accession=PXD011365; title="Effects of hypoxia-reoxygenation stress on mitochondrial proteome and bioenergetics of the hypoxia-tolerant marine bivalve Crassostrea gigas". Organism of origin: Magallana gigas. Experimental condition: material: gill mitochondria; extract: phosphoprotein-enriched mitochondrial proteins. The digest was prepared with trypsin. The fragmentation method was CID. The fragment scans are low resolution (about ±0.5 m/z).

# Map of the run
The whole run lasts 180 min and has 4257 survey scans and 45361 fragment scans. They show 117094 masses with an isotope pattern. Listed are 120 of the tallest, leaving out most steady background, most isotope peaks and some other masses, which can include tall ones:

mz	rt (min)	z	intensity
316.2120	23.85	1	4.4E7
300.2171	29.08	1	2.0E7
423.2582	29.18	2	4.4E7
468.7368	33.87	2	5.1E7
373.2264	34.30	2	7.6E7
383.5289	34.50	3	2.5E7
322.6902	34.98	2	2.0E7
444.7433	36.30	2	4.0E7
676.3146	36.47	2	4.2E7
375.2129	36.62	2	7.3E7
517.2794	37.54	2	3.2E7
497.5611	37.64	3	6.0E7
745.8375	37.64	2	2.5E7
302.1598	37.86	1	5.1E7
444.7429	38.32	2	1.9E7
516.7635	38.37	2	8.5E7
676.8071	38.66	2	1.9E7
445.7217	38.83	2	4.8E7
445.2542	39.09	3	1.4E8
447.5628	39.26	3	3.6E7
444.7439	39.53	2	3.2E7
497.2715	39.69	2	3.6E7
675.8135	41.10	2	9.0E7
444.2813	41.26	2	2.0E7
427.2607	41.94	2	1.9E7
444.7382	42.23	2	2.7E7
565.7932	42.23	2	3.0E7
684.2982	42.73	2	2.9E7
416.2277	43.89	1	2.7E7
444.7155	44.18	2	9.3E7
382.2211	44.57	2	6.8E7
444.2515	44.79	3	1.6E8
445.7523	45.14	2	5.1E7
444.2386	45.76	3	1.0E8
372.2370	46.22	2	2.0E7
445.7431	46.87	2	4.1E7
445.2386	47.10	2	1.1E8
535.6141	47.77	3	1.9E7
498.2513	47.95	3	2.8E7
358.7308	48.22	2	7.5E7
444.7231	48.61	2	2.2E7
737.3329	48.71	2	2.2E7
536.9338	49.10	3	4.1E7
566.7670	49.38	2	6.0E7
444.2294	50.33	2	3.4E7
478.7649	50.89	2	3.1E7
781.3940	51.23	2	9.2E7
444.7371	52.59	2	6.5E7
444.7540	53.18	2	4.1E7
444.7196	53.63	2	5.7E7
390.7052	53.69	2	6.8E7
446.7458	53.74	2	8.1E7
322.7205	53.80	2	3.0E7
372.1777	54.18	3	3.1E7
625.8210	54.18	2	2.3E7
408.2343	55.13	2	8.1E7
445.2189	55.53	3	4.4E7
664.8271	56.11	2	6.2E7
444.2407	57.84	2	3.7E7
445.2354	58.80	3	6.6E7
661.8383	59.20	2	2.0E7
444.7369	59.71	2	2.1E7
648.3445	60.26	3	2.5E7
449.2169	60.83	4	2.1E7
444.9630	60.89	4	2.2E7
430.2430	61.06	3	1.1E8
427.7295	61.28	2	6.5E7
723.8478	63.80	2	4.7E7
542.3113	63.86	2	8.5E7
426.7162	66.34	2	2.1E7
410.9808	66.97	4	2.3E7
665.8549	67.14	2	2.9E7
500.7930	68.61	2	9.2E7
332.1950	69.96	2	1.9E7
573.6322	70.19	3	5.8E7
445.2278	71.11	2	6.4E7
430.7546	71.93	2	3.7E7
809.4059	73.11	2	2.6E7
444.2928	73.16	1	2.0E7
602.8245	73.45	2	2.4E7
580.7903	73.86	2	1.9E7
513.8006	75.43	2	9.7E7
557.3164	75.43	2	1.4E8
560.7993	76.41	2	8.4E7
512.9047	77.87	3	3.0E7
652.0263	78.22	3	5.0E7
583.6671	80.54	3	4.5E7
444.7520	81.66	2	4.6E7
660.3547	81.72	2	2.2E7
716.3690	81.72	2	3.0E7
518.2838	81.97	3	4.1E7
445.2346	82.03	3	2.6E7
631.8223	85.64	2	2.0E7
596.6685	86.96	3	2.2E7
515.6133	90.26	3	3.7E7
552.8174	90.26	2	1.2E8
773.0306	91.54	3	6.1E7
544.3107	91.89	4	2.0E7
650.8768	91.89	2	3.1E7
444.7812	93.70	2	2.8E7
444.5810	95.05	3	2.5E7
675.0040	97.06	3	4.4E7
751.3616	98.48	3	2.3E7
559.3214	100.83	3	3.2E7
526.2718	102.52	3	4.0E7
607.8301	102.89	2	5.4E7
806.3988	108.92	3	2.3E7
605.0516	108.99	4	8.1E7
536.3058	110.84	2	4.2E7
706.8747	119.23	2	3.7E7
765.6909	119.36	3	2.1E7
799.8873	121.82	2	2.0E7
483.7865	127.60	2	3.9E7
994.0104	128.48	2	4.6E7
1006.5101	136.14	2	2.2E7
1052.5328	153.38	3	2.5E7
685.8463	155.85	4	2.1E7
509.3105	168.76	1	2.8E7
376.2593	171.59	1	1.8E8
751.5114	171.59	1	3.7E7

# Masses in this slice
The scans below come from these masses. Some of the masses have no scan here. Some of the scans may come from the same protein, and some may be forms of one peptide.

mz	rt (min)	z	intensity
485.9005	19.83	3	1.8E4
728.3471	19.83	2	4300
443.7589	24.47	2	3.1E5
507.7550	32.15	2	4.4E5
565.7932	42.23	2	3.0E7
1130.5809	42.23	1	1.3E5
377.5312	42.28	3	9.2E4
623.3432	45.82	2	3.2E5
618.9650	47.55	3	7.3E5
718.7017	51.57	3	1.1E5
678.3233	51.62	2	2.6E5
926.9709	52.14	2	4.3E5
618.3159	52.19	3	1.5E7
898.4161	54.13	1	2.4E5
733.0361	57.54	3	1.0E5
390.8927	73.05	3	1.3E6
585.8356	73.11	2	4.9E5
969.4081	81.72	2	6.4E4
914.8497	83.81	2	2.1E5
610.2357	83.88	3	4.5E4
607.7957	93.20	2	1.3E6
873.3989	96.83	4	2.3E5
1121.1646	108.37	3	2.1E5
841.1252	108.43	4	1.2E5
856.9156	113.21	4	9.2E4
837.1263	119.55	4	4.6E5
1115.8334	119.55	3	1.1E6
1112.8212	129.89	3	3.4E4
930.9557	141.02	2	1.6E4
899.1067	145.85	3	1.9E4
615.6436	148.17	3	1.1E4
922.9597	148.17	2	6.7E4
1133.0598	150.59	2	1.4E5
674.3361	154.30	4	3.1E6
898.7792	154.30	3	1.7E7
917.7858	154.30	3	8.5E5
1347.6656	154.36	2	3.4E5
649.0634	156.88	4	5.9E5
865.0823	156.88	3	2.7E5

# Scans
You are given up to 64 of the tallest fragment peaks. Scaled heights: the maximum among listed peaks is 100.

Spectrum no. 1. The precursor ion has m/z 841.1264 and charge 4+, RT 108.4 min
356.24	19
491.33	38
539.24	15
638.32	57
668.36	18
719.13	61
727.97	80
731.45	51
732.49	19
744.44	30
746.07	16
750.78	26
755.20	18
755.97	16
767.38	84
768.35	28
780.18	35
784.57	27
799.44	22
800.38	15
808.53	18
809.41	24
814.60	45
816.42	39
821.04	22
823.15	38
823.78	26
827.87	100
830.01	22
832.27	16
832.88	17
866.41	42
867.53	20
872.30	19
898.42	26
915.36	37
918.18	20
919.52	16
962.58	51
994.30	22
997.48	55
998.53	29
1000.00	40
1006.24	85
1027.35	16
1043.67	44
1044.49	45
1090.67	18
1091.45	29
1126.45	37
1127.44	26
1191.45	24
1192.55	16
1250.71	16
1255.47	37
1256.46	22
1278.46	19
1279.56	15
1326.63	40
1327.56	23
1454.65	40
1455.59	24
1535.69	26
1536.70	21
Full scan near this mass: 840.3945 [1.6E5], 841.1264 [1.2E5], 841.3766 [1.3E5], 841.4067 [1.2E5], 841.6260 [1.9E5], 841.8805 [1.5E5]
Match: ESESC(cam)DC(cam)LQGFQM(ox)THSLGGGTGSGMGTLLISK (fairly high, 90%)
Peak labels: y15^2+ at 668.36, y7 at 731.45, y7 isotope at 732.49, y25^3+ at 832.27, y9 at 919.52, y29^3+ or y10 at 1006.24, b9-H2O at 1091.45, y24^2+ at 1191.45, b24^2+ at 1250.71, y14 at 1278.46, y14 isotope at 1279.56, y17 at 1535.69, y17 isotope at 1536.70

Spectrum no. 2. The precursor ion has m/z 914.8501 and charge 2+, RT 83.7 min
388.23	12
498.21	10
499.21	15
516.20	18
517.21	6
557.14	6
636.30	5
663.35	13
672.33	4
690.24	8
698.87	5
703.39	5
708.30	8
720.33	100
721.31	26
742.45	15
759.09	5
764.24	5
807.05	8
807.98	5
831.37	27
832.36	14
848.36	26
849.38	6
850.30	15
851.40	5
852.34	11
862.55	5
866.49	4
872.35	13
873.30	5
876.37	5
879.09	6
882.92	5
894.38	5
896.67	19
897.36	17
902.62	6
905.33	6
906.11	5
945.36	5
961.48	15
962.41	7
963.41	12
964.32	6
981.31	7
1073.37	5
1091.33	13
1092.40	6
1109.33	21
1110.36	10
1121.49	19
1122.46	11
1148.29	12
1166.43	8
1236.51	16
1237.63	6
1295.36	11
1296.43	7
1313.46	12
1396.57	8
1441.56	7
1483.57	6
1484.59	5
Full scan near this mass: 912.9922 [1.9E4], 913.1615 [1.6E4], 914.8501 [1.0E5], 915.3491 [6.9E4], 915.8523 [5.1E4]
Match: ESESC(cam)DC(cam)LQGFQMTH (high, 99%)
Peak labels: y3 at 388.23, y4-H2O at 498.21, y4-NH3 at 499.21, y4 at 516.20, y4 isotope at 517.21, y5 at 663.35, b6-H2O at 690.24, y11^2+ at 698.87, b6 at 708.30, y6 at 720.33, y6 isotope at 721.31, y12^2+ at 742.45, y13^2+ at 807.05, y7-NH3 at 831.37, y7-NH3 isotope at 832.36, y7 at 848.36, y7 isotope at 849.38, y14^2+ or b7-H2O at 850.30, y8 at 961.48, y8 isotope at 962.41, b8-H2O at 963.41, b8 at 981.31, b9-H2O at 1091.33, b9 at 1109.33, b9 isotope at 1110.36, y9 at 1121.49, y9 isotope at 1122.46, b10 at 1166.43, y10 at 1236.51, y10 isotope at 1237.63, b11 at 1313.46, y11 at 1396.57, b12 at 1441.56, y12 at 1483.57, y12 isotope at 1484.59

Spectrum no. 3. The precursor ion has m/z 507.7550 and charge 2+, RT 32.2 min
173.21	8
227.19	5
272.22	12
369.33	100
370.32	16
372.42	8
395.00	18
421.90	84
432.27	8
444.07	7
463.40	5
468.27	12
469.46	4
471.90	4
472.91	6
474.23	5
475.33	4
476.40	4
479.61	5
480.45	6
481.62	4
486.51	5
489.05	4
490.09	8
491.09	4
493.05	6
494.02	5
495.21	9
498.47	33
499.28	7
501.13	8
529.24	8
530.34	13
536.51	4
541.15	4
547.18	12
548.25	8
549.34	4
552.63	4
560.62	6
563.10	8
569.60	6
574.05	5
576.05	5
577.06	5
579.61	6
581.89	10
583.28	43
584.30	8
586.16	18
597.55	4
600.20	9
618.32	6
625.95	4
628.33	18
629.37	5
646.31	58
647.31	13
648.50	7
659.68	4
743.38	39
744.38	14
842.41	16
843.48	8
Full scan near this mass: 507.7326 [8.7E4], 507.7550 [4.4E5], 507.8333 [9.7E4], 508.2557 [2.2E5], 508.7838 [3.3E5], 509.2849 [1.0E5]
Match: TAVC(cam)DVPPR (high, 99%)
Peak labels: b2 at 173.21, y2 or b3 at 272.22, y3 at 369.33, y3 isotope at 370.32, y6^2+ at 372.42, y7^2+ at 421.90, b4 at 432.27, y4 at 468.27, y4 isotope at 469.46, prec-H2O^2+ at 498.47, b5-H2O at 529.24, b5 at 547.18, y5 at 583.28, y5 isotope at 584.30, a6 at 618.32, b6-H2O at 628.33, b6-H2O isotope at 629.37, b6 at 646.31, b6 isotope at 647.31, y6 at 743.38, y6 isotope at 744.38, y7 at 842.41, y7 isotope at 843.48

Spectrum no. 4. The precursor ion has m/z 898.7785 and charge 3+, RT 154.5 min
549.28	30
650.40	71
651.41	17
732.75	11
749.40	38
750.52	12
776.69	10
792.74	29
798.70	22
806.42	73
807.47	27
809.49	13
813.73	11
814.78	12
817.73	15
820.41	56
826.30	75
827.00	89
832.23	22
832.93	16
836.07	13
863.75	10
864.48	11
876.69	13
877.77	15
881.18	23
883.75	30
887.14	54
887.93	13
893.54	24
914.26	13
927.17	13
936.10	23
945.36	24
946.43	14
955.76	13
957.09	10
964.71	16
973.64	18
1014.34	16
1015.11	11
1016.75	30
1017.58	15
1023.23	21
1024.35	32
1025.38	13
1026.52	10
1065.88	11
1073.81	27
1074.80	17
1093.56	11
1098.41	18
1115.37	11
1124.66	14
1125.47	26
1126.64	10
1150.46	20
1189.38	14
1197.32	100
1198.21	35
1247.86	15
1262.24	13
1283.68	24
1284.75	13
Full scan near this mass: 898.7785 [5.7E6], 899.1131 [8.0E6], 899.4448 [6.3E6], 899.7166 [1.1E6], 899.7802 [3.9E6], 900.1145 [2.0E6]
Match: LSTPTYGDLNHLVSATMSGVTTC(cam)LR (high, 99%)
Peak labels: y4 at 549.28, y5 at 650.40, y5 isotope at 651.41, y6 at 749.40, y6 isotope at 750.52, y7 at 806.42, y7 isotope at 807.47, b16-H2O^2+ at 827.00, b16^2+ at 836.07, y8 at 893.54, b19^2+ at 973.64, y19^2+ at 1016.75, b20^2+ at 1023.23, y9 at 1024.35, y9 isotope at 1025.38, b21^2+ at 1073.81, y20^2+ at 1098.41, y10 at 1125.47, y10 isotope at 1126.64, y22^2+ at 1197.32, y23^2+ at 1247.86, y12 at 1283.68, y12 isotope at 1284.75

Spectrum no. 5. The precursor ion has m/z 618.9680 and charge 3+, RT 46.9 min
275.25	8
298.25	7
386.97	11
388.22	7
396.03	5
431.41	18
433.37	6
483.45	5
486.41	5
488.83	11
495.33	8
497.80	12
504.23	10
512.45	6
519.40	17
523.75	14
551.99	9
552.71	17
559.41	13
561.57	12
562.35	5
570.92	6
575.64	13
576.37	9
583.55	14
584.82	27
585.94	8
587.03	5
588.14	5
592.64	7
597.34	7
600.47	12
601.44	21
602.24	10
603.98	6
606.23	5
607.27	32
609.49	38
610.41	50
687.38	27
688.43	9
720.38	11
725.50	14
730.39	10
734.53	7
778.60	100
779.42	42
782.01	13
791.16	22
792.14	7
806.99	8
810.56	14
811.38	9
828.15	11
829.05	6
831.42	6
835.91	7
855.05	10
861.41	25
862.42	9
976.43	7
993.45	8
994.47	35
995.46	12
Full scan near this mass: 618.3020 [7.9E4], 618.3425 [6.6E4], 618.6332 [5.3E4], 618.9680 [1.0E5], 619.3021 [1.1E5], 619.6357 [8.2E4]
Match: EIVHMQAGQC(pam)GNQIGAK (fairly high, 90%)
Peak labels: y3 at 275.25, y8^2+ at 431.41, b9-H2O^2+ at 488.83, y9^2+ at 495.33, b9^2+ at 497.80, y10^2+ at 523.75, y11^2+ at 559.41, b10^2+ at 584.82, b5 at 610.41, y7 at 687.38, y7 isotope at 688.43, b6-H2O at 720.38, b13-H2O^2+ at 725.50, b13^2+ at 734.53, b14-H2O^2+ at 782.01, b14^2+ at 791.16, y15^2+ at 806.99, b15-H2O^2+ at 810.56, b16^2+ at 855.05, y8 at 861.41, y8 isotope at 862.42, b9-H2O at 976.43, b9 at 994.47, b9 isotope at 995.46

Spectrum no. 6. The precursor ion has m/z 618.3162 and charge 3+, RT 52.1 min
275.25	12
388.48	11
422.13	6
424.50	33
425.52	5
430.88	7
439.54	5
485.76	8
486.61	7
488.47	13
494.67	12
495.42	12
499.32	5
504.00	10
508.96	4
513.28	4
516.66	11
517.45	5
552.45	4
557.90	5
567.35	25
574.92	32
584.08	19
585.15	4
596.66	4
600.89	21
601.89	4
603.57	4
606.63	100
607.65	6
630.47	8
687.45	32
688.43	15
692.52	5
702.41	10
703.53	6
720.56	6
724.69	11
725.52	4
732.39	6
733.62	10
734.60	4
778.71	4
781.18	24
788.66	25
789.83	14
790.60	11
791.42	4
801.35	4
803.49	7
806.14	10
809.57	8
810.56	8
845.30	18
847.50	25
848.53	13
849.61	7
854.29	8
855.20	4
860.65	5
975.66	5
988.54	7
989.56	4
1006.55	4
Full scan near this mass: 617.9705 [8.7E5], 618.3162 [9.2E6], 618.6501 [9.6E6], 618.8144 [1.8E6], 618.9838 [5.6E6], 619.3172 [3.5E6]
Match: EIVHLQTGQC(cam)GNQIGAK (high, 99%)
Peak labels: y3 at 275.25, y8^2+ at 424.50, y9^2+ at 488.47, b9^2+ at 504.00, y11^2+ at 567.35, b10-H2O^2+ at 574.92, b10^2+ at 584.08, y6 at 630.47, y7 at 687.45, y7 isotope at 688.43, a6 at 692.52, b6-H2O at 702.41, b6 at 720.56, b13^2+ at 733.62, b14-H2O^2+ at 781.18, b7-H2O at 803.49, y15^2+ at 806.14, b15-H2O^2+ at 809.57, y8 at 847.50, y8 isotope at 848.53, b16^2+ at 854.29, y9 at 975.66, b9 at 1006.55

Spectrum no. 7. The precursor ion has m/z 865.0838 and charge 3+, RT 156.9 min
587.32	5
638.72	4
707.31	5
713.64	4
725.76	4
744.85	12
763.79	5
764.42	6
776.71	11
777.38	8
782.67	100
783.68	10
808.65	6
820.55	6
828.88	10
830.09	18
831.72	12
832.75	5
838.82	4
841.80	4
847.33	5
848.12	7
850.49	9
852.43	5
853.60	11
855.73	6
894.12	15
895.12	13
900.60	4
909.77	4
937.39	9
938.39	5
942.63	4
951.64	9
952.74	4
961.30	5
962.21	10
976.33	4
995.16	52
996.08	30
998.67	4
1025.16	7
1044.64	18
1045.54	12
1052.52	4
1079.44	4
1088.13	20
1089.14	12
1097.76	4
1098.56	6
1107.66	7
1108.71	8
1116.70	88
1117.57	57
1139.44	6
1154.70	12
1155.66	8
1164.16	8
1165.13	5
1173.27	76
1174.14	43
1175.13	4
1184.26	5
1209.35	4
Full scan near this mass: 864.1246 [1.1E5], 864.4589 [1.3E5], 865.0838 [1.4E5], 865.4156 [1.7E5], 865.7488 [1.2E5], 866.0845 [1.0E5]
Match: TFIGSVSDFIIHHSDC(cam)PVFVC(cam)R (high, 99%)
Peak labels: b6-H2O at 587.32, y11^2+ at 707.31, y19^3+ at 744.85, y6 at 777.38, y20^3+ at 782.67, b15^2+ at 828.88, y21^3+ at 831.72, y14^2+ at 894.12, y7 at 937.39, y7 isotope at 938.39, y15^2+ at 951.64, y16^2+ at 995.16, y17^2+ at 1044.64, y8 at 1052.52, y18^2+ at 1088.13, y19^2+ at 1116.70, y9 at 1139.44, y20^2+ at 1173.27

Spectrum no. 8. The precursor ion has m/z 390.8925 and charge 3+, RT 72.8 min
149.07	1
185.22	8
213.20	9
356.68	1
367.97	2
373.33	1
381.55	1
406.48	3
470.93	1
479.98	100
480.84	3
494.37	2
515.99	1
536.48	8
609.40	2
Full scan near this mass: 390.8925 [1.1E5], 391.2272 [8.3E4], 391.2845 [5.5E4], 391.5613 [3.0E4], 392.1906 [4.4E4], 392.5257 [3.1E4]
Match: VLFVTAIDHR (fairly high, 90%)
Peak labels: a2 at 185.22, b2 at 213.20, y7^2+ at 406.48, y8^2+ at 479.98, y9^2+ at 536.48

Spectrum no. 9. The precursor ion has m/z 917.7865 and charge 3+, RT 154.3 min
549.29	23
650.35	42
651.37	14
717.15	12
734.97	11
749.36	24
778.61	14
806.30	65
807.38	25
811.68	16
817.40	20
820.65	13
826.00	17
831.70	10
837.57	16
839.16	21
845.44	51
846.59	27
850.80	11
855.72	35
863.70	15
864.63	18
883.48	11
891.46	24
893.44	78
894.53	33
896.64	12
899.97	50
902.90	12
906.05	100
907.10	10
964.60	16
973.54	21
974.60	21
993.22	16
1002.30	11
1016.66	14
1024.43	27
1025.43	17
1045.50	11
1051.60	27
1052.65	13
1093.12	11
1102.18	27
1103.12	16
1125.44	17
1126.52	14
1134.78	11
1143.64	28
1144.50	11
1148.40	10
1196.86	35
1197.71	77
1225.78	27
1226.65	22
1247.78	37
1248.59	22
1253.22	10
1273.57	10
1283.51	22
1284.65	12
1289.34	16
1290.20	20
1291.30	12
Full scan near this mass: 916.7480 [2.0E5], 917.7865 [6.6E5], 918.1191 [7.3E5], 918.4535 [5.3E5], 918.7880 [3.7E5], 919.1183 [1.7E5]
Against scan 4, this peptide measures about 57.02 Da heavier. Shared peaks include that scan's y4, y5, y6, y7, y8, y9, y10 and y12. Shifted by that mass, divided by the ion's charge: scan 4's b16^2+ to 864.63, b20^2+ to 1051.60, b21^2+ to 1102.18, y22^2+ to 1225.78.
Match: LSTPTYGDLNH(cam)LVSATMSGVTTC(cam)LR (medium, 70%)
Peak labels: y4 at 549.29, y5 at 650.35, y5 isotope at 651.37, b13^2+ at 734.97, y6 at 749.36, b14^2+ at 778.61, y7 at 806.30, y7 isotope at 807.38, b8-H2O or y22^3+ at 817.40, y15^2+ at 845.44, b16^2+ at 864.63, y8 at 893.44, y8 isotope at 894.53, y16^2+ at 902.90, b18-H2O^2+ at 964.60, b18^2+ at 973.54, y18^2+ at 1016.66, y9 at 1024.43, y9 isotope at 1025.43, b10-NH3 or y19^2+ at 1045.50, b20^2+ at 1051.60, b21-H2O^2+ at 1093.12, b21^2+ at 1102.18, y10 at 1125.44, y22^2+ at 1225.78, y12 at 1283.51, y12 isotope at 1284.65, b24^2+ at 1289.34

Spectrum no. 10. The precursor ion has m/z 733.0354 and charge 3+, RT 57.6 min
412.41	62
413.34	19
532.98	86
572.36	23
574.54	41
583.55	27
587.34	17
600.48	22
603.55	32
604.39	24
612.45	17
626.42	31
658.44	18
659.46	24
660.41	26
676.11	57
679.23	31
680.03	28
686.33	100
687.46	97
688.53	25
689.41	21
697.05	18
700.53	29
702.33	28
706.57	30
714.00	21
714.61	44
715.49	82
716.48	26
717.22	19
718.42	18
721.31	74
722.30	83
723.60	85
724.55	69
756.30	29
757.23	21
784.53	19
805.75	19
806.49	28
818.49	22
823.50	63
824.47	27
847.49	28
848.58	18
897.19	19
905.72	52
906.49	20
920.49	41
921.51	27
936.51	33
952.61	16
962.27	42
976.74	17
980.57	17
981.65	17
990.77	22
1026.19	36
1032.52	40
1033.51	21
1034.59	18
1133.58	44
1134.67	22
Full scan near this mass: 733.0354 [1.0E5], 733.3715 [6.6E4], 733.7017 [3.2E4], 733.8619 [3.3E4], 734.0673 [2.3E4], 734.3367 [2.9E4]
Match: MRE(cam)IVHLQTGQC(cam)GNQIGAK (low, 45%); or M(cam)REIVHLQTGQC(cam)GNQIGAK (very low, 25%)
The site of the modification is ambiguous.
Peak labels, taking the likeliest candidate: b6^2+ at 412.41, b8^2+ at 532.98, b9^2+ at 583.55, b4 at 587.34, a5 at 658.44, b11^2+ at 676.11, b5 at 686.33, y7 at 687.46, y7 isotope at 688.53, y14^2+ or b12^2+ at 756.30, b13^2+ at 784.53, b6 at 823.50, b6 isotope at 824.47, y8 at 847.49, y8 isotope at 848.58, b15^2+ at 905.72, b7 at 936.51, b16^2+ at 962.27, b17^2+ at 990.77, b18^2+ at 1026.19, y10 at 1032.52, y11 at 1133.58, y11 isotope at 1134.67

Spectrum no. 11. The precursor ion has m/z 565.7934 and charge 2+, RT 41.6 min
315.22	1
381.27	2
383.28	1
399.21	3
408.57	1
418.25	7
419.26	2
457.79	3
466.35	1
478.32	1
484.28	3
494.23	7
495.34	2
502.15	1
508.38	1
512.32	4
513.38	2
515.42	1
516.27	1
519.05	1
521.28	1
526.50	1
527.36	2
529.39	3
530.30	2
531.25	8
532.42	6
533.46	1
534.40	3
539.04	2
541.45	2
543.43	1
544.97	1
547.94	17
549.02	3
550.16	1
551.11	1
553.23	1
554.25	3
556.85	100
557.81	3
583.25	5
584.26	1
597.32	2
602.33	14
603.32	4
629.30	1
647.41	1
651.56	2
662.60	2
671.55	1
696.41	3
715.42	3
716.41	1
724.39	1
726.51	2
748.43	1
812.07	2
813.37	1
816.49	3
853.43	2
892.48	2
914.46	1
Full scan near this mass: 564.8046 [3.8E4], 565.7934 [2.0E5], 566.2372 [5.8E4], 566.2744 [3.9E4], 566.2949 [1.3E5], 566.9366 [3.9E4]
Match: QGETLAINER (high, 99%)
Peak labels: b4-NH3 at 399.21, y3 at 418.25, y3 isotope at 419.26, b5-NH3 at 512.32, b5-NH3 isotope at 513.38, b5 at 529.39, y4 at 531.25, prec-H2O^2+ at 556.85, b6-NH3 at 583.25, b6-NH3 isotope at 584.26, y5 at 602.33, y5 isotope at 603.32, b7-NH3 at 696.41, y6 at 715.42, y6 isotope at 716.41, y7 at 816.49

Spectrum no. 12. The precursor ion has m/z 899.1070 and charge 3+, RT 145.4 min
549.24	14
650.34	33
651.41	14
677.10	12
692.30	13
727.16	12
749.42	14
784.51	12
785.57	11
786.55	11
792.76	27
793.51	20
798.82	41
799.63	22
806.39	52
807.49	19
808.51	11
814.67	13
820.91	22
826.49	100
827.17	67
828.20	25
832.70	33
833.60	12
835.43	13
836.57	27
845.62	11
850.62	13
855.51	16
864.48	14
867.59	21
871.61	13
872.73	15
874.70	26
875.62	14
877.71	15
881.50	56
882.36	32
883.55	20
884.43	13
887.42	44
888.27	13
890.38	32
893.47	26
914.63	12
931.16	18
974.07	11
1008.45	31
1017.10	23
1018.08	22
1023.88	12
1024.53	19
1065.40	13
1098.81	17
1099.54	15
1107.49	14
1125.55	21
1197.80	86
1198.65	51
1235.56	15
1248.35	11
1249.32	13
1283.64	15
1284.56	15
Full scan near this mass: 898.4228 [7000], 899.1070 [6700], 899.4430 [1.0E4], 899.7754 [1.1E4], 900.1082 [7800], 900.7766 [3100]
Against scan 4, the neutral mass is about 0.99 Da heavier. Recurring here: scan 4's y8, y9, y10, y12, y19^2+, y20^2+, y22^2+ and y23^2+.
Match: LSTPTYGDLN(deam)HLVSATMSGVTTC(cam)LR (fairly high, 85%)
Peak labels: y4 at 549.24, y5 at 650.34, y5 isotope at 651.41, y6 at 749.42, y22^3+ at 798.82, y7 at 806.39, y7 isotope at 807.49, y23^3+ at 832.70, b8 at 835.43, b16^2+ at 836.57, y16^2+ at 874.70, y8 at 893.47, y17^2+ at 931.16, b19^2+ at 974.07, y19^2+ at 1017.10, y9 at 1024.53, y20^2+ at 1098.81, y10-H2O at 1107.49, y10 at 1125.55, y22^2+ at 1197.80, y23^2+ at 1248.35, y12 at 1283.64, y12 isotope at 1284.56

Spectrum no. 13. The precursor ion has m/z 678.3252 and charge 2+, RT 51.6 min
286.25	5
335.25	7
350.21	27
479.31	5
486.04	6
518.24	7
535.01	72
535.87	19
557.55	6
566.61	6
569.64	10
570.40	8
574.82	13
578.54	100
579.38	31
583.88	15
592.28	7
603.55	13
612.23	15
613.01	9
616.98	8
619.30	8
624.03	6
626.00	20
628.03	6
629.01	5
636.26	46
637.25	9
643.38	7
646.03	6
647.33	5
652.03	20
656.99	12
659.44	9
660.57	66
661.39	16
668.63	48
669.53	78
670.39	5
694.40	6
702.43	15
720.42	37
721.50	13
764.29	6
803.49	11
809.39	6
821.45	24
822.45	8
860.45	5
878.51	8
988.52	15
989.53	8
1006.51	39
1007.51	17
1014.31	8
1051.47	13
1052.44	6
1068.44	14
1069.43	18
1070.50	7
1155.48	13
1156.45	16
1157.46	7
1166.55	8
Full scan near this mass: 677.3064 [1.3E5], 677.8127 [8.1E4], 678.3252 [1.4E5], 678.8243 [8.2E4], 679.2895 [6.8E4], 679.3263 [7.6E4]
Against scan 6, this peptide measures about 497.29 Da lighter. Recurring here: scan 6's b6, b9 and b10^2+. Shifted by that mass: scan 6's y8 to 350.21 (y3 here).
Match: EIVHLQTGQC(cam)GN (high, 99%)
Peak labels: y3 at 350.21, b4 at 479.31, y5-NH3 at 518.24, y5 at 535.01, y5 isotope at 535.87, b10^2+ at 583.88, b5 at 592.28, y6-NH3 at 619.30, y6 at 636.26, y6 isotope at 637.25, prec-H2O^2+ at 669.53, b6-H2O at 702.43, b6 at 720.42, b6 isotope at 721.50, y7 at 764.29, b7-H2O at 803.49, b7 at 821.45, b7 isotope at 822.45, b8 at 878.51, b9-H2O at 988.52, b9 at 1006.51, b9 isotope at 1007.51, y9 at 1014.31, b10 at 1166.55

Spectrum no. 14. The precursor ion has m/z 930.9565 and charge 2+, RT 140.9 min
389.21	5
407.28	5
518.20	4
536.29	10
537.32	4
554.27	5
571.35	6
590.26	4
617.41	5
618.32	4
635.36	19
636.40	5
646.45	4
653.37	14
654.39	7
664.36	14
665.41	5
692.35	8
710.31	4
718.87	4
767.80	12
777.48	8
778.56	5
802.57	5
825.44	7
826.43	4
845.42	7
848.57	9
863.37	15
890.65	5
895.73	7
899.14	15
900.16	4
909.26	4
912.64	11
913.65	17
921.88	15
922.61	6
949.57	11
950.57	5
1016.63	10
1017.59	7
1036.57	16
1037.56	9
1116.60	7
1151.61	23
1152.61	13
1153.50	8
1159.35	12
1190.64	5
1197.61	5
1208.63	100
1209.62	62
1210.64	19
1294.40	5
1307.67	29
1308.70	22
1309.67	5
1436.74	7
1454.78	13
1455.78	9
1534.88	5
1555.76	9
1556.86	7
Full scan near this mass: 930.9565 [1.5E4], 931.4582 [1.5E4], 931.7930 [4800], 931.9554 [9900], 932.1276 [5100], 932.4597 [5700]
Match: M(ox)SATFVGN(deam)STAIQELFK (high, 98%)
Peak labels: b4-H2O at 389.21, y4 at 536.29, y4 isotope at 537.32, b5 at 554.27, b6-H2O at 635.36, b6-H2O isotope at 636.40, y5-H2O at 646.45, b6 at 653.37, y5 at 664.36, y5 isotope at 665.41, b7-H2O at 692.35, b7 at 710.31, y6 at 777.48, b8 at 825.44, b8 isotope at 826.43, y7 at 848.57, prec-H2O^2+ at 921.88, y8 at 949.57, y8 isotope at 950.57, y9 at 1036.57, y9 isotope at 1037.56, y10 at 1151.61, y10 isotope at 1152.61, y11-H2O at 1190.64, b12 at 1197.61, y11 at 1208.63, y11 isotope at 1209.62, y12 at 1307.67, y12 isotope at 1308.70, y13 at 1454.78, y13 isotope at 1455.78, y14 at 1555.76, y14 isotope at 1556.86

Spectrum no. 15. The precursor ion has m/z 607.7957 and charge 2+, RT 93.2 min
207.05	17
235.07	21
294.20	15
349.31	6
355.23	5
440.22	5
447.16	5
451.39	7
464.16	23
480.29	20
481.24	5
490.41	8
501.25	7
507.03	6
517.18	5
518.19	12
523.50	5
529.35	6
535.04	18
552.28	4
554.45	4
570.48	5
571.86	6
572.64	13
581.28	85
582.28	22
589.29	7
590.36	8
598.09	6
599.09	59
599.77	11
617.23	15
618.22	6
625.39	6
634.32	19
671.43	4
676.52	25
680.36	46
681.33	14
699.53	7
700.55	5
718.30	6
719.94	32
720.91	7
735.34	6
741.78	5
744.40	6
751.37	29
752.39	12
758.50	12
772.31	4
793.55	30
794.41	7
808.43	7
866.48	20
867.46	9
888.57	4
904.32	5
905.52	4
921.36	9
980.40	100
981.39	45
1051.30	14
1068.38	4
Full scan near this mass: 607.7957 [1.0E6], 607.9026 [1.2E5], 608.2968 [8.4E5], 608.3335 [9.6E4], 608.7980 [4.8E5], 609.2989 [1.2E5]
Match: YANDAVTWFK (high, 99%)
Peak labels: a2 at 207.05, b2 at 235.07, y2 at 294.20, b4-NH3 at 447.16, b4 at 464.16, y3 at 480.29, y3 isotope at 481.24, b5-H2O at 517.18, b5-NH3 at 518.19, y4 at 581.28, y4 isotope at 582.28, prec-H2O^2+ at 599.09, prec-NH3^2+ at 599.77, b6-NH3 at 617.23, b6-NH3 isotope at 618.22, b6 at 634.32, y5 at 680.36, y5 isotope at 681.33, b7-NH3 at 718.30, b7 at 735.34, y6 at 751.37, y6 isotope at 752.39, y7 at 866.48, y7 isotope at 867.46, b8-NH3 at 904.32, b8 at 921.36, y8 at 980.40, y8 isotope at 981.39, b9 at 1068.38

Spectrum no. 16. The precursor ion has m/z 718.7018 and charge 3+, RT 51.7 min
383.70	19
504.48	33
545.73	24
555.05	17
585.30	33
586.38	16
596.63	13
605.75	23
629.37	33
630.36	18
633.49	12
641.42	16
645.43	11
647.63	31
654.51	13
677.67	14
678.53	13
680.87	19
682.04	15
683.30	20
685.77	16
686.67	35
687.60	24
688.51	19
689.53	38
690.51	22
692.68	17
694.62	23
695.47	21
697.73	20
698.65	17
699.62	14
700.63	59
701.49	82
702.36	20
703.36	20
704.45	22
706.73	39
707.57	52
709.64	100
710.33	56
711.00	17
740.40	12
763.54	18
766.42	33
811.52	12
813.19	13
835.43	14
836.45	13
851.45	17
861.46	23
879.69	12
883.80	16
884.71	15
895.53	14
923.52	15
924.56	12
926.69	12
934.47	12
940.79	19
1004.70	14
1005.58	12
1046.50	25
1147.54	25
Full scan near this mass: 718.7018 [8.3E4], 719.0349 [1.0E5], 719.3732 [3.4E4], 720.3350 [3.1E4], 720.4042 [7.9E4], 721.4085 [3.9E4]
Match: MREIVHLQTGQC(pam)GNQIGAK (medium, 70%)
Peak labels: b8^2+ at 504.48, b9^2+ at 555.05, b5 at 629.37, y6 at 630.36, b11^2+ at 647.63, y14^2+ at 763.54, b6 at 766.42, y15^2+ at 813.19, y8 at 861.46, y17^2+ at 934.47, b18^2+ at 1004.70, y10 at 1046.50, y11 at 1147.54

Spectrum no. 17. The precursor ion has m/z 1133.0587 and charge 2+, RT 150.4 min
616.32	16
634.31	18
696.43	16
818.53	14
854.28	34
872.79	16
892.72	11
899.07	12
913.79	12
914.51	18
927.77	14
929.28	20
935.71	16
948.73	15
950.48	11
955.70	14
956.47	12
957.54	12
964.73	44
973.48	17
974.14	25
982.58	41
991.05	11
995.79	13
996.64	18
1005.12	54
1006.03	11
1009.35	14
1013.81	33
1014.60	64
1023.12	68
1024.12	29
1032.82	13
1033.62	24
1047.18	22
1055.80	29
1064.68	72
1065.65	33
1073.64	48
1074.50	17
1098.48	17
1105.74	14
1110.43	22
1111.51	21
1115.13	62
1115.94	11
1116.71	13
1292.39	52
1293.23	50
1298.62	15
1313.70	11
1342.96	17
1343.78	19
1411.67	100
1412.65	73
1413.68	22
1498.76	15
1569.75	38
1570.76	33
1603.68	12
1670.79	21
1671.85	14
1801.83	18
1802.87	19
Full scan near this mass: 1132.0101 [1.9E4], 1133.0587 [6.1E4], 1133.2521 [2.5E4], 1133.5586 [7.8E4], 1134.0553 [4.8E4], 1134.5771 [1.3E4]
Relative to scan 4, this peptide measures about 429.21 Da lighter. Shared peaks include that scan's b20^2+ and b21^2+. Moved by the same mass, divided by the ion's charge: that scan's y10 to 696.43 (y7 here), y12 to 854.28 (y9 here), y22^2+ to 982.58 (y19^2+ here).
Match: LSTPTYGDLNHLVSATMSGVTT (high, 98%)
Peak labels: y7 at 696.43, y9 at 854.28, b19^2+ or y19-H2O^2+ at 973.48, y19^2+ at 982.58, b20^2+ at 1023.12, b21^2+ at 1073.64, b13 at 1411.67, b13 isotope at 1412.65, b14 at 1498.76, b15 at 1569.75, b15 isotope at 1570.76, b16 at 1670.79, b16 isotope at 1671.85, b17 at 1801.83, b17 isotope at 1802.87

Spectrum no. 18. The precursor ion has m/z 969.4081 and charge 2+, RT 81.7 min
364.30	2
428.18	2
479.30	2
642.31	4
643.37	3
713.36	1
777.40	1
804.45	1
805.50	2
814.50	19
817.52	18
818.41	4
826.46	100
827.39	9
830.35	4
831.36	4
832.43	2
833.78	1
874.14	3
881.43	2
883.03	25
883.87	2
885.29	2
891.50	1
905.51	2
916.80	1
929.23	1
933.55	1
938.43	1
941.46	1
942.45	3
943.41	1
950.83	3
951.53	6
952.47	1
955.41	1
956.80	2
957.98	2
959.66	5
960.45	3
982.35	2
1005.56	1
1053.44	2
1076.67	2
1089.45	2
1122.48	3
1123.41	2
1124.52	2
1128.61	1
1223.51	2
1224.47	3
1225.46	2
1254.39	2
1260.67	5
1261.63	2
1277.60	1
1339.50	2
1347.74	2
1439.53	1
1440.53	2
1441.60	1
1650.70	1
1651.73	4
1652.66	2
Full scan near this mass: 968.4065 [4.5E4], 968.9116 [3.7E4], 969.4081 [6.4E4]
Match: ATLPN(deam)TDTYEGMYDC(cam)GK via the M+1 peak (fairly high, 85%)
Peak labels: y5 at 642.31, y14-H2O^2+ at 817.52, y14^2+ at 826.46, y7 at 830.35, y15^2+ at 883.03, y8-NH3 at 942.45, y8-NH3 isotope at 943.41, y9 at 1122.48, y9 isotope at 1123.41, b13-H2O at 1440.53, y14 at 1651.73, y14 isotope at 1652.66

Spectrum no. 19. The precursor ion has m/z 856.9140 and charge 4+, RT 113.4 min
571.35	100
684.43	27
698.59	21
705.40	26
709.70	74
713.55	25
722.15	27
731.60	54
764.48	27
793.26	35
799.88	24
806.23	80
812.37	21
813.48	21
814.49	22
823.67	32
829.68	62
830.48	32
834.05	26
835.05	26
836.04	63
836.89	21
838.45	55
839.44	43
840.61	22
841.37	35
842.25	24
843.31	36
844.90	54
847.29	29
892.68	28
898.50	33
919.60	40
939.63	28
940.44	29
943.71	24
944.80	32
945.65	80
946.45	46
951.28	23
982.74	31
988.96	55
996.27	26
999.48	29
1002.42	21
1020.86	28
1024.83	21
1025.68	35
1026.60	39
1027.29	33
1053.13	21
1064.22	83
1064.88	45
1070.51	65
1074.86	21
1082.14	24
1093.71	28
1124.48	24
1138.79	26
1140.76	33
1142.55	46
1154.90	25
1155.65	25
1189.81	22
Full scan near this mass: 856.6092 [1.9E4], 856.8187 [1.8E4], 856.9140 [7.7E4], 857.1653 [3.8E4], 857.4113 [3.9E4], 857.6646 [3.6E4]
Match: KEAESC(cam)DC(cam)IQGFQLTHSLGGGTGAGMGTLLISK via the M+1 peak (medium, 65%)
Peak labels: b6 at 705.40, b12^2+ or y7-H2O at 713.55, y7 at 731.60, b22^3+ at 793.26, b14^2+ at 834.05, b24^3+ at 836.04, y9 at 919.60, b18^2+ at 1053.13, b21^2+ at 1138.79

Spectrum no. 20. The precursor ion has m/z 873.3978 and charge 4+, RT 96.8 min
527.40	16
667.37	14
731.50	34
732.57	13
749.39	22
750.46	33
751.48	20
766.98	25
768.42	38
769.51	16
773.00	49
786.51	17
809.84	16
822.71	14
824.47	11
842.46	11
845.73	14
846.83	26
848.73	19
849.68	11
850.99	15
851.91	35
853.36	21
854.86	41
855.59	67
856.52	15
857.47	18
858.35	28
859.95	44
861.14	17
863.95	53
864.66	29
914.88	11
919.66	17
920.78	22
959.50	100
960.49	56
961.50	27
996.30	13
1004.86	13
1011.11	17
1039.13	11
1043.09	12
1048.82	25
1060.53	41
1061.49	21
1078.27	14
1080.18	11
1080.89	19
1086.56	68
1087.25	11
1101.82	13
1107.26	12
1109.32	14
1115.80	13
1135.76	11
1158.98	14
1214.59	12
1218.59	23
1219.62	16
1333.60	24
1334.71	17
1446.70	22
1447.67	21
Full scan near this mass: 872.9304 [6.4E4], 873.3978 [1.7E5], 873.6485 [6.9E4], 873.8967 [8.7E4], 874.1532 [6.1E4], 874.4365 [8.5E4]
Match: KESESC(cam)DC(cam)LQGFQM(ox)THSLGGGTGSGMGTLLISK via the M+1 peak (very low, 35%); or KESESC(cam)DC(cam)LQGFQ(deam)M(ox)THSLGGGTGSGMGTLLISK (very low, 20%); or KESESC(cam)DC(cam)LQ(deam)GFQM(ox)THSLGGGTGSGMGTLLISK (very low, 15%)
Peak labels, taking the likeliest candidate: y7 at 731.50, y7 isotope at 732.57, y17^2+ at 768.42, y9 at 919.66, b8 at 996.30, b18^2+ or y31^3+ at 1078.27, b31^3+ at 1086.56, b9 at 1109.32

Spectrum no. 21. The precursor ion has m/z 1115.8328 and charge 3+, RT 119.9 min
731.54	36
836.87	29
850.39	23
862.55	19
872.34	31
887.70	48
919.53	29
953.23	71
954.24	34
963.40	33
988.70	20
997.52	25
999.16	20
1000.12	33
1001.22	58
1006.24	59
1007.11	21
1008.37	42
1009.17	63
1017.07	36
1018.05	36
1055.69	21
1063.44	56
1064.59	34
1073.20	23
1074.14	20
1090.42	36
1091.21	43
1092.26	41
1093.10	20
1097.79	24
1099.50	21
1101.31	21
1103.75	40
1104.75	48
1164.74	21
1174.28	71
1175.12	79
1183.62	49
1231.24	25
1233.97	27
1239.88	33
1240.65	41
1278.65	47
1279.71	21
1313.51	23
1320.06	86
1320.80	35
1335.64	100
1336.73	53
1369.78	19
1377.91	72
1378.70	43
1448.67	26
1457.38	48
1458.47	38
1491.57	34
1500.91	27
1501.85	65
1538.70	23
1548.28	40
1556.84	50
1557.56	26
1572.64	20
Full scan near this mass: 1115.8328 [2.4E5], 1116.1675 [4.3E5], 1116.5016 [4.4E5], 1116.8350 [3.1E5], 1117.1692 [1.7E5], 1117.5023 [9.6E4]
Against scan 1, this peptide measures about 16.00 Da lighter. Shared peaks include that scan's y7, y9 and y14.
Match: ESESC(cam)DC(cam)LQGFQMTHSLGGGTGSGMGTLLISK (high, 99%)
Peak labels: y7 at 731.54, y18^2+ at 836.87, y8 at 862.55, y19^2+ at 887.70, y9 at 919.53, y20^2+ at 953.23, y10 or b17^2+ at 1006.24, y21^2+ at 1017.07, y11 at 1063.44, y11 isotope at 1064.59, y22^2+ at 1090.42, y12 at 1164.74, y25^2+ at 1239.88, y14 at 1278.65, y14 isotope at 1279.71, b11 at 1313.51, y26^2+ at 1320.06, y15 at 1335.64, y16 at 1448.67, y28^2+ at 1457.38, y29^2+ at 1500.91, b30^2+ at 1556.84, b13 at 1572.64

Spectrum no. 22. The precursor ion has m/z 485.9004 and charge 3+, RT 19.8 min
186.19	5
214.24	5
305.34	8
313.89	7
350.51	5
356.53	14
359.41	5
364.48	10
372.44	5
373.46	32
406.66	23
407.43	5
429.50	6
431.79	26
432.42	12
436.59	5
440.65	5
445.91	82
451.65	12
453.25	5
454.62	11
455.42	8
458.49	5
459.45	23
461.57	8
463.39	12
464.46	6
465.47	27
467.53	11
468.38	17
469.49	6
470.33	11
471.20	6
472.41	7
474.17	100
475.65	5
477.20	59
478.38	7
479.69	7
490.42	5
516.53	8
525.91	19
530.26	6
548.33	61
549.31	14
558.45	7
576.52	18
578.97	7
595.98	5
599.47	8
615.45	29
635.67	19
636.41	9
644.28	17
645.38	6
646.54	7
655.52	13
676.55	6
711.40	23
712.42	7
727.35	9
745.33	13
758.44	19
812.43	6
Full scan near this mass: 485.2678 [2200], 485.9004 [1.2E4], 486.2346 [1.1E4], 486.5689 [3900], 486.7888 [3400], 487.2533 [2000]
Match: HGQGTYTYAATGTK (high, 99%)
Peak labels: y3 at 305.34, y7^2+ at 356.53, b7^2+ at 373.46, y8^2+ at 406.66, b8-H2O^2+ at 445.91, a5 at 453.25, b8^2+ at 454.62, y5 at 477.20, y5 isotope at 478.38, b9^2+ at 490.42, b10^2+ at 525.91, y6 at 548.33, y6 isotope at 549.31, b11^2+ at 576.52, b6 at 644.28, b6 isotope at 645.38, b13^2+ at 655.52, y7 at 711.40, y7 isotope at 712.42, b7-H2O at 727.35, b7 at 745.33, y8 at 812.43

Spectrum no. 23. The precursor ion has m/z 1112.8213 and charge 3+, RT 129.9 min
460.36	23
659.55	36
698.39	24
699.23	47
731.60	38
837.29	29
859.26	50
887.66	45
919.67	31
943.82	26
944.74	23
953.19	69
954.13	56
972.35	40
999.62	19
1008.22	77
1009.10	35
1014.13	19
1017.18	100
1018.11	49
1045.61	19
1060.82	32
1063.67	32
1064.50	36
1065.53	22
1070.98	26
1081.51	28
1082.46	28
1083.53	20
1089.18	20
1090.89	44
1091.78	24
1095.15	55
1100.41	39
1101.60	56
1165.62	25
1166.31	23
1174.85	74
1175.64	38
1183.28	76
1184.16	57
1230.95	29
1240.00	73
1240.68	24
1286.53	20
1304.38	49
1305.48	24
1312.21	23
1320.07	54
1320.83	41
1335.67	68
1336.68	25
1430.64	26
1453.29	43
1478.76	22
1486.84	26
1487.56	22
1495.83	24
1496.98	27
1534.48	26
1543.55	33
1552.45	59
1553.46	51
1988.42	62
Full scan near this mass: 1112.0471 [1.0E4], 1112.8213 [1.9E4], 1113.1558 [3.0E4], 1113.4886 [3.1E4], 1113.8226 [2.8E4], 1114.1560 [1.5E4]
Compared with scan 21, the neutral mass is about 9.03 Da lighter. Shared peaks include that scan's y15, y18^2+, y19^2+, y20^2+, y21^2+, y22^2+, y25^2+ and y26^2+. Shifted by that mass, divided by the ion's charge: that scan's b11 to 1304.38, b30^2+ to 1552.45.
Match: ESESC(triox)DC(cam)LQGFQMTHSLGGGTGSGMGTLLISK (medium, 80%)
Peak labels: y4 at 460.36, b6 at 699.23, y7 at 731.60, y18^2+ at 837.29, b7 at 859.26, y19^2+ at 887.66, y9 at 919.67, y20^2+ at 953.19, b8 at 972.35, y21^2+ at 1017.18, y11-H2O at 1045.61, y11 at 1063.67, y22-H2O^2+ at 1081.51, b9-H2O at 1082.46, b9-H2O isotope at 1083.53, y22^2+ at 1090.89, b9 at 1100.41, b22^2+ at 1166.31, y24^2+ at 1183.28, y25^2+ at 1240.00, b11-H2O at 1286.53, b11 at 1304.38, b11 isotope at 1305.48, y26^2+ at 1320.07, y15 at 1335.67, y15 isotope at 1336.68, b29-H2O^2+ at 1486.84, b29^2+ at 1495.83, b30^2+ at 1552.45

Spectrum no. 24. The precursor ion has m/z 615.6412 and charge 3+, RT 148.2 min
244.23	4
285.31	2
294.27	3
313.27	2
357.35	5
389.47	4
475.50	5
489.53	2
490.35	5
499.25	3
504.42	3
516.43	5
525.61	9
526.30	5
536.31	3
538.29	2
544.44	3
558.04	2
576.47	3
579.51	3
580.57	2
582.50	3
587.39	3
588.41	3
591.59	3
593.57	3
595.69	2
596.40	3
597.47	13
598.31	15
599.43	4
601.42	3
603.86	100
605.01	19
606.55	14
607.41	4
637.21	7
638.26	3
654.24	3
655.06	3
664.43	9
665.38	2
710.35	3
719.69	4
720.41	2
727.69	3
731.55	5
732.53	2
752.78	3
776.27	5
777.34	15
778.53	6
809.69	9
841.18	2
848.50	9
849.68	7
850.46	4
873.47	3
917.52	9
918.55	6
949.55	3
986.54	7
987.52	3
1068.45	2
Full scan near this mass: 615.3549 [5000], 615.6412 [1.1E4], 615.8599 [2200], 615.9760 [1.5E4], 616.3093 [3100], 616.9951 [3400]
Compared with scan 14, the neutral mass is about 16.00 Da lighter. Shared peaks include that scan's y4, y5, y6, y7 and y8. Moved by the same mass: scan 14's b5 to 538.29, b6 to 637.21.
Match: MSATFVGN(deam)STAIQELFK (fairly high, 95%)
Peak labels: y2 at 294.27, b11-H2O^2+ at 525.61, y4 at 536.31, b5 at 538.29, y10^2+ at 576.47, b6 at 637.21, b6 isotope at 638.26, y5 at 664.43, y5 isotope at 665.38, y6 at 777.34, y7 at 848.50, y8 at 949.55, b11 at 1068.45

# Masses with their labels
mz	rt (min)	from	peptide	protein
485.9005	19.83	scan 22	HGQGTYTYAATGTK	Radial spoke head 1 homolog (A0A8W8L4C8)
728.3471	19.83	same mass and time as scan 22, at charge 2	HGQGTYTYAATGTK	Radial spoke head 1 homolog (A0A8W8L4C8)
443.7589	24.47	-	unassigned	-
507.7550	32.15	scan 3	TAVC(cam)DVPPR	a variant or close relative of Tubulin beta chain (K1R7V7)
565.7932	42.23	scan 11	QGETLAINER	Uncharacterized protein (A0A8W8JRV6)
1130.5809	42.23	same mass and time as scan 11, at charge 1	QGETLAINER	Uncharacterized protein (A0A8W8JRV6)
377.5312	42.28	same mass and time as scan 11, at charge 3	QGETLAINER	Uncharacterized protein (A0A8W8JRV6)
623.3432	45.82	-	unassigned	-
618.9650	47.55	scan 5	EIVHMQAGQC(pam)GNQIGAK	a variant or close relative of Tubulin beta chain (K1R7V7)
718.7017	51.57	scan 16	MREIVHLQTGQC(pam)GNQIGAK (uncertain)	a variant or close relative of Tubulin beta chain (K1R7V7), if the peptide is right
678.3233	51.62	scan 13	EIVHLQTGQC(cam)GN	a variant or close relative of Tubulin beta chain (K1R7V7)
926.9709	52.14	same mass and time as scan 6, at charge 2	EIVHLQTGQC(cam)GNQIGAK	a variant or close relative of Tubulin beta chain (K1R7V7)
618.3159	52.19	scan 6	EIVHLQTGQC(cam)GNQIGAK	a variant or close relative of Tubulin beta chain (K1R7V7)
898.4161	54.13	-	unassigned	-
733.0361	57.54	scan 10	MRE(cam)IVHLQTGQC(cam)GNQIGAK (only a guess)	a variant or close relative of Tubulin beta chain (K1R7V7), if the peptide is right
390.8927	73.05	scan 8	VLFVTAIDHR	Ig-like domain-containing protein (A0A8W8I695)
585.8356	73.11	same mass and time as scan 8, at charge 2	VLFVTAIDHR	Ig-like domain-containing protein (A0A8W8I695)
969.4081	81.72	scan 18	ATLPN(deam)TDTYEGMYDC(cam)GK via the M+1 peak	Radial spoke head 1 homolog (A0A8W8L4C8)
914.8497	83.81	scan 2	ESESC(cam)DC(cam)LQGFQMTH	a variant or close relative of Tubulin beta chain (K1R7V7)
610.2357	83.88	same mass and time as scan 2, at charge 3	ESESC(cam)DC(cam)LQGFQMTH	a variant or close relative of Tubulin beta chain (K1R7V7)
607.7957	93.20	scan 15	YANDAVTWFK	Ig-like domain-containing protein (A0A8W8I695)
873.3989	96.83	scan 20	KESESC(cam)DC(cam)LQGFQM(ox)THSLGGGTGSGMGTLLISK via the M+1 peak (only a guess)	a variant or close relative of Tubulin beta chain (K1R7V7), if the peptide is right
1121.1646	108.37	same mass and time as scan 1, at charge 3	ESESC(cam)DC(cam)LQGFQM(ox)THSLGGGTGSGMGTLLISK	a variant or close relative of Tubulin beta chain (K1R7V7)
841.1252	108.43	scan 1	ESESC(cam)DC(cam)LQGFQM(ox)THSLGGGTGSGMGTLLISK	a variant or close relative of Tubulin beta chain (K1R7V7)
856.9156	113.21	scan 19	KEAESC(cam)DC(cam)IQGFQLTHSLGGGTGAGMGTLLISK via the M+1 peak (uncertain)	a variant or close relative of Tubulin beta chain (K1R7V7), if the peptide is right
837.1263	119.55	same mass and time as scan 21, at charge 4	ESESC(cam)DC(cam)LQGFQMTHSLGGGTGSGMGTLLISK	a variant or close relative of Tubulin beta chain (K1R7V7)
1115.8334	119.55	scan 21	ESESC(cam)DC(cam)LQGFQMTHSLGGGTGSGMGTLLISK	a variant or close relative of Tubulin beta chain (K1R7V7)
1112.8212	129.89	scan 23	ESESC(triox)DC(cam)LQGFQMTHSLGGGTGSGMGTLLISK (uncertain)	a variant or close relative of Tubulin beta chain (K1R7V7), if the peptide is right
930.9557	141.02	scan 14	M(ox)SATFVGN(deam)STAIQELFK	Tubulin beta chain (K1R7V7)
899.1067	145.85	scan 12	LSTPTYGDLN(deam)HLVSATMSGVTTC(cam)LR	a variant or close relative of Tubulin beta chain (K1R7V7)
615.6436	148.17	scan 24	MSATFVGN(deam)STAIQELFK	Tubulin beta chain (K1R7V7)
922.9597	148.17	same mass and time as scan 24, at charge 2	MSATFVGN(deam)STAIQELFK	Tubulin beta chain (K1R7V7)
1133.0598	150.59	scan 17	LSTPTYGDLNHLVSATMSGVTT	a variant or close relative of Tubulin beta chain (K1R7V7)
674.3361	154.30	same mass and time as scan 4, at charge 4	LSTPTYGDLNHLVSATMSGVTTC(cam)LR	a variant or close relative of Tubulin beta chain (K1R7V7)
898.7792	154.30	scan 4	LSTPTYGDLNHLVSATMSGVTTC(cam)LR	a variant or close relative of Tubulin beta chain (K1R7V7)
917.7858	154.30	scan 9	LSTPTYGDLNH(cam)LVSATMSGVTTC(cam)LR (uncertain)	a variant or close relative of Tubulin beta chain (K1R7V7), if the peptide is right
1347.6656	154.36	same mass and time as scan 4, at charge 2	LSTPTYGDLNHLVSATMSGVTTC(cam)LR	a variant or close relative of Tubulin beta chain (K1R7V7)
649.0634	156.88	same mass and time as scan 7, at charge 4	TFIGSVSDFIIHHSDC(cam)PVFVC(cam)R	Ig-like domain-containing protein (A0A8W8I695)
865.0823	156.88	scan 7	TFIGSVSDFIIHHSDC(cam)PVFVC(cam)R	Ig-like domain-containing protein (A0A8W8I695)

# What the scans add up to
- Scans 1, 2, 3, 4, 5, 6, 12, 13, 14, 17, 21 and 24: 9 peptides of Tubulin beta chain (CGI_10012330, K1R7V7, Magallana gigas) or of its close relatives. Scans 9, 10, 16, 19, 20 and 23 may belong here too.
- Scans 7, 8 and 15: 3 peptides of Ig-like domain-containing protein (A0A8W8I695, Magallana gigas). These scans cover residues 336-345, 355-364 and 455-476 of its 477 residues.
- Scans 18 and 22: 2 peptides of Radial spoke head 1 homolog (A0A8W8L4C8, Magallana gigas). These scans cover residues 36-52 and 123-136 of its 311 residues.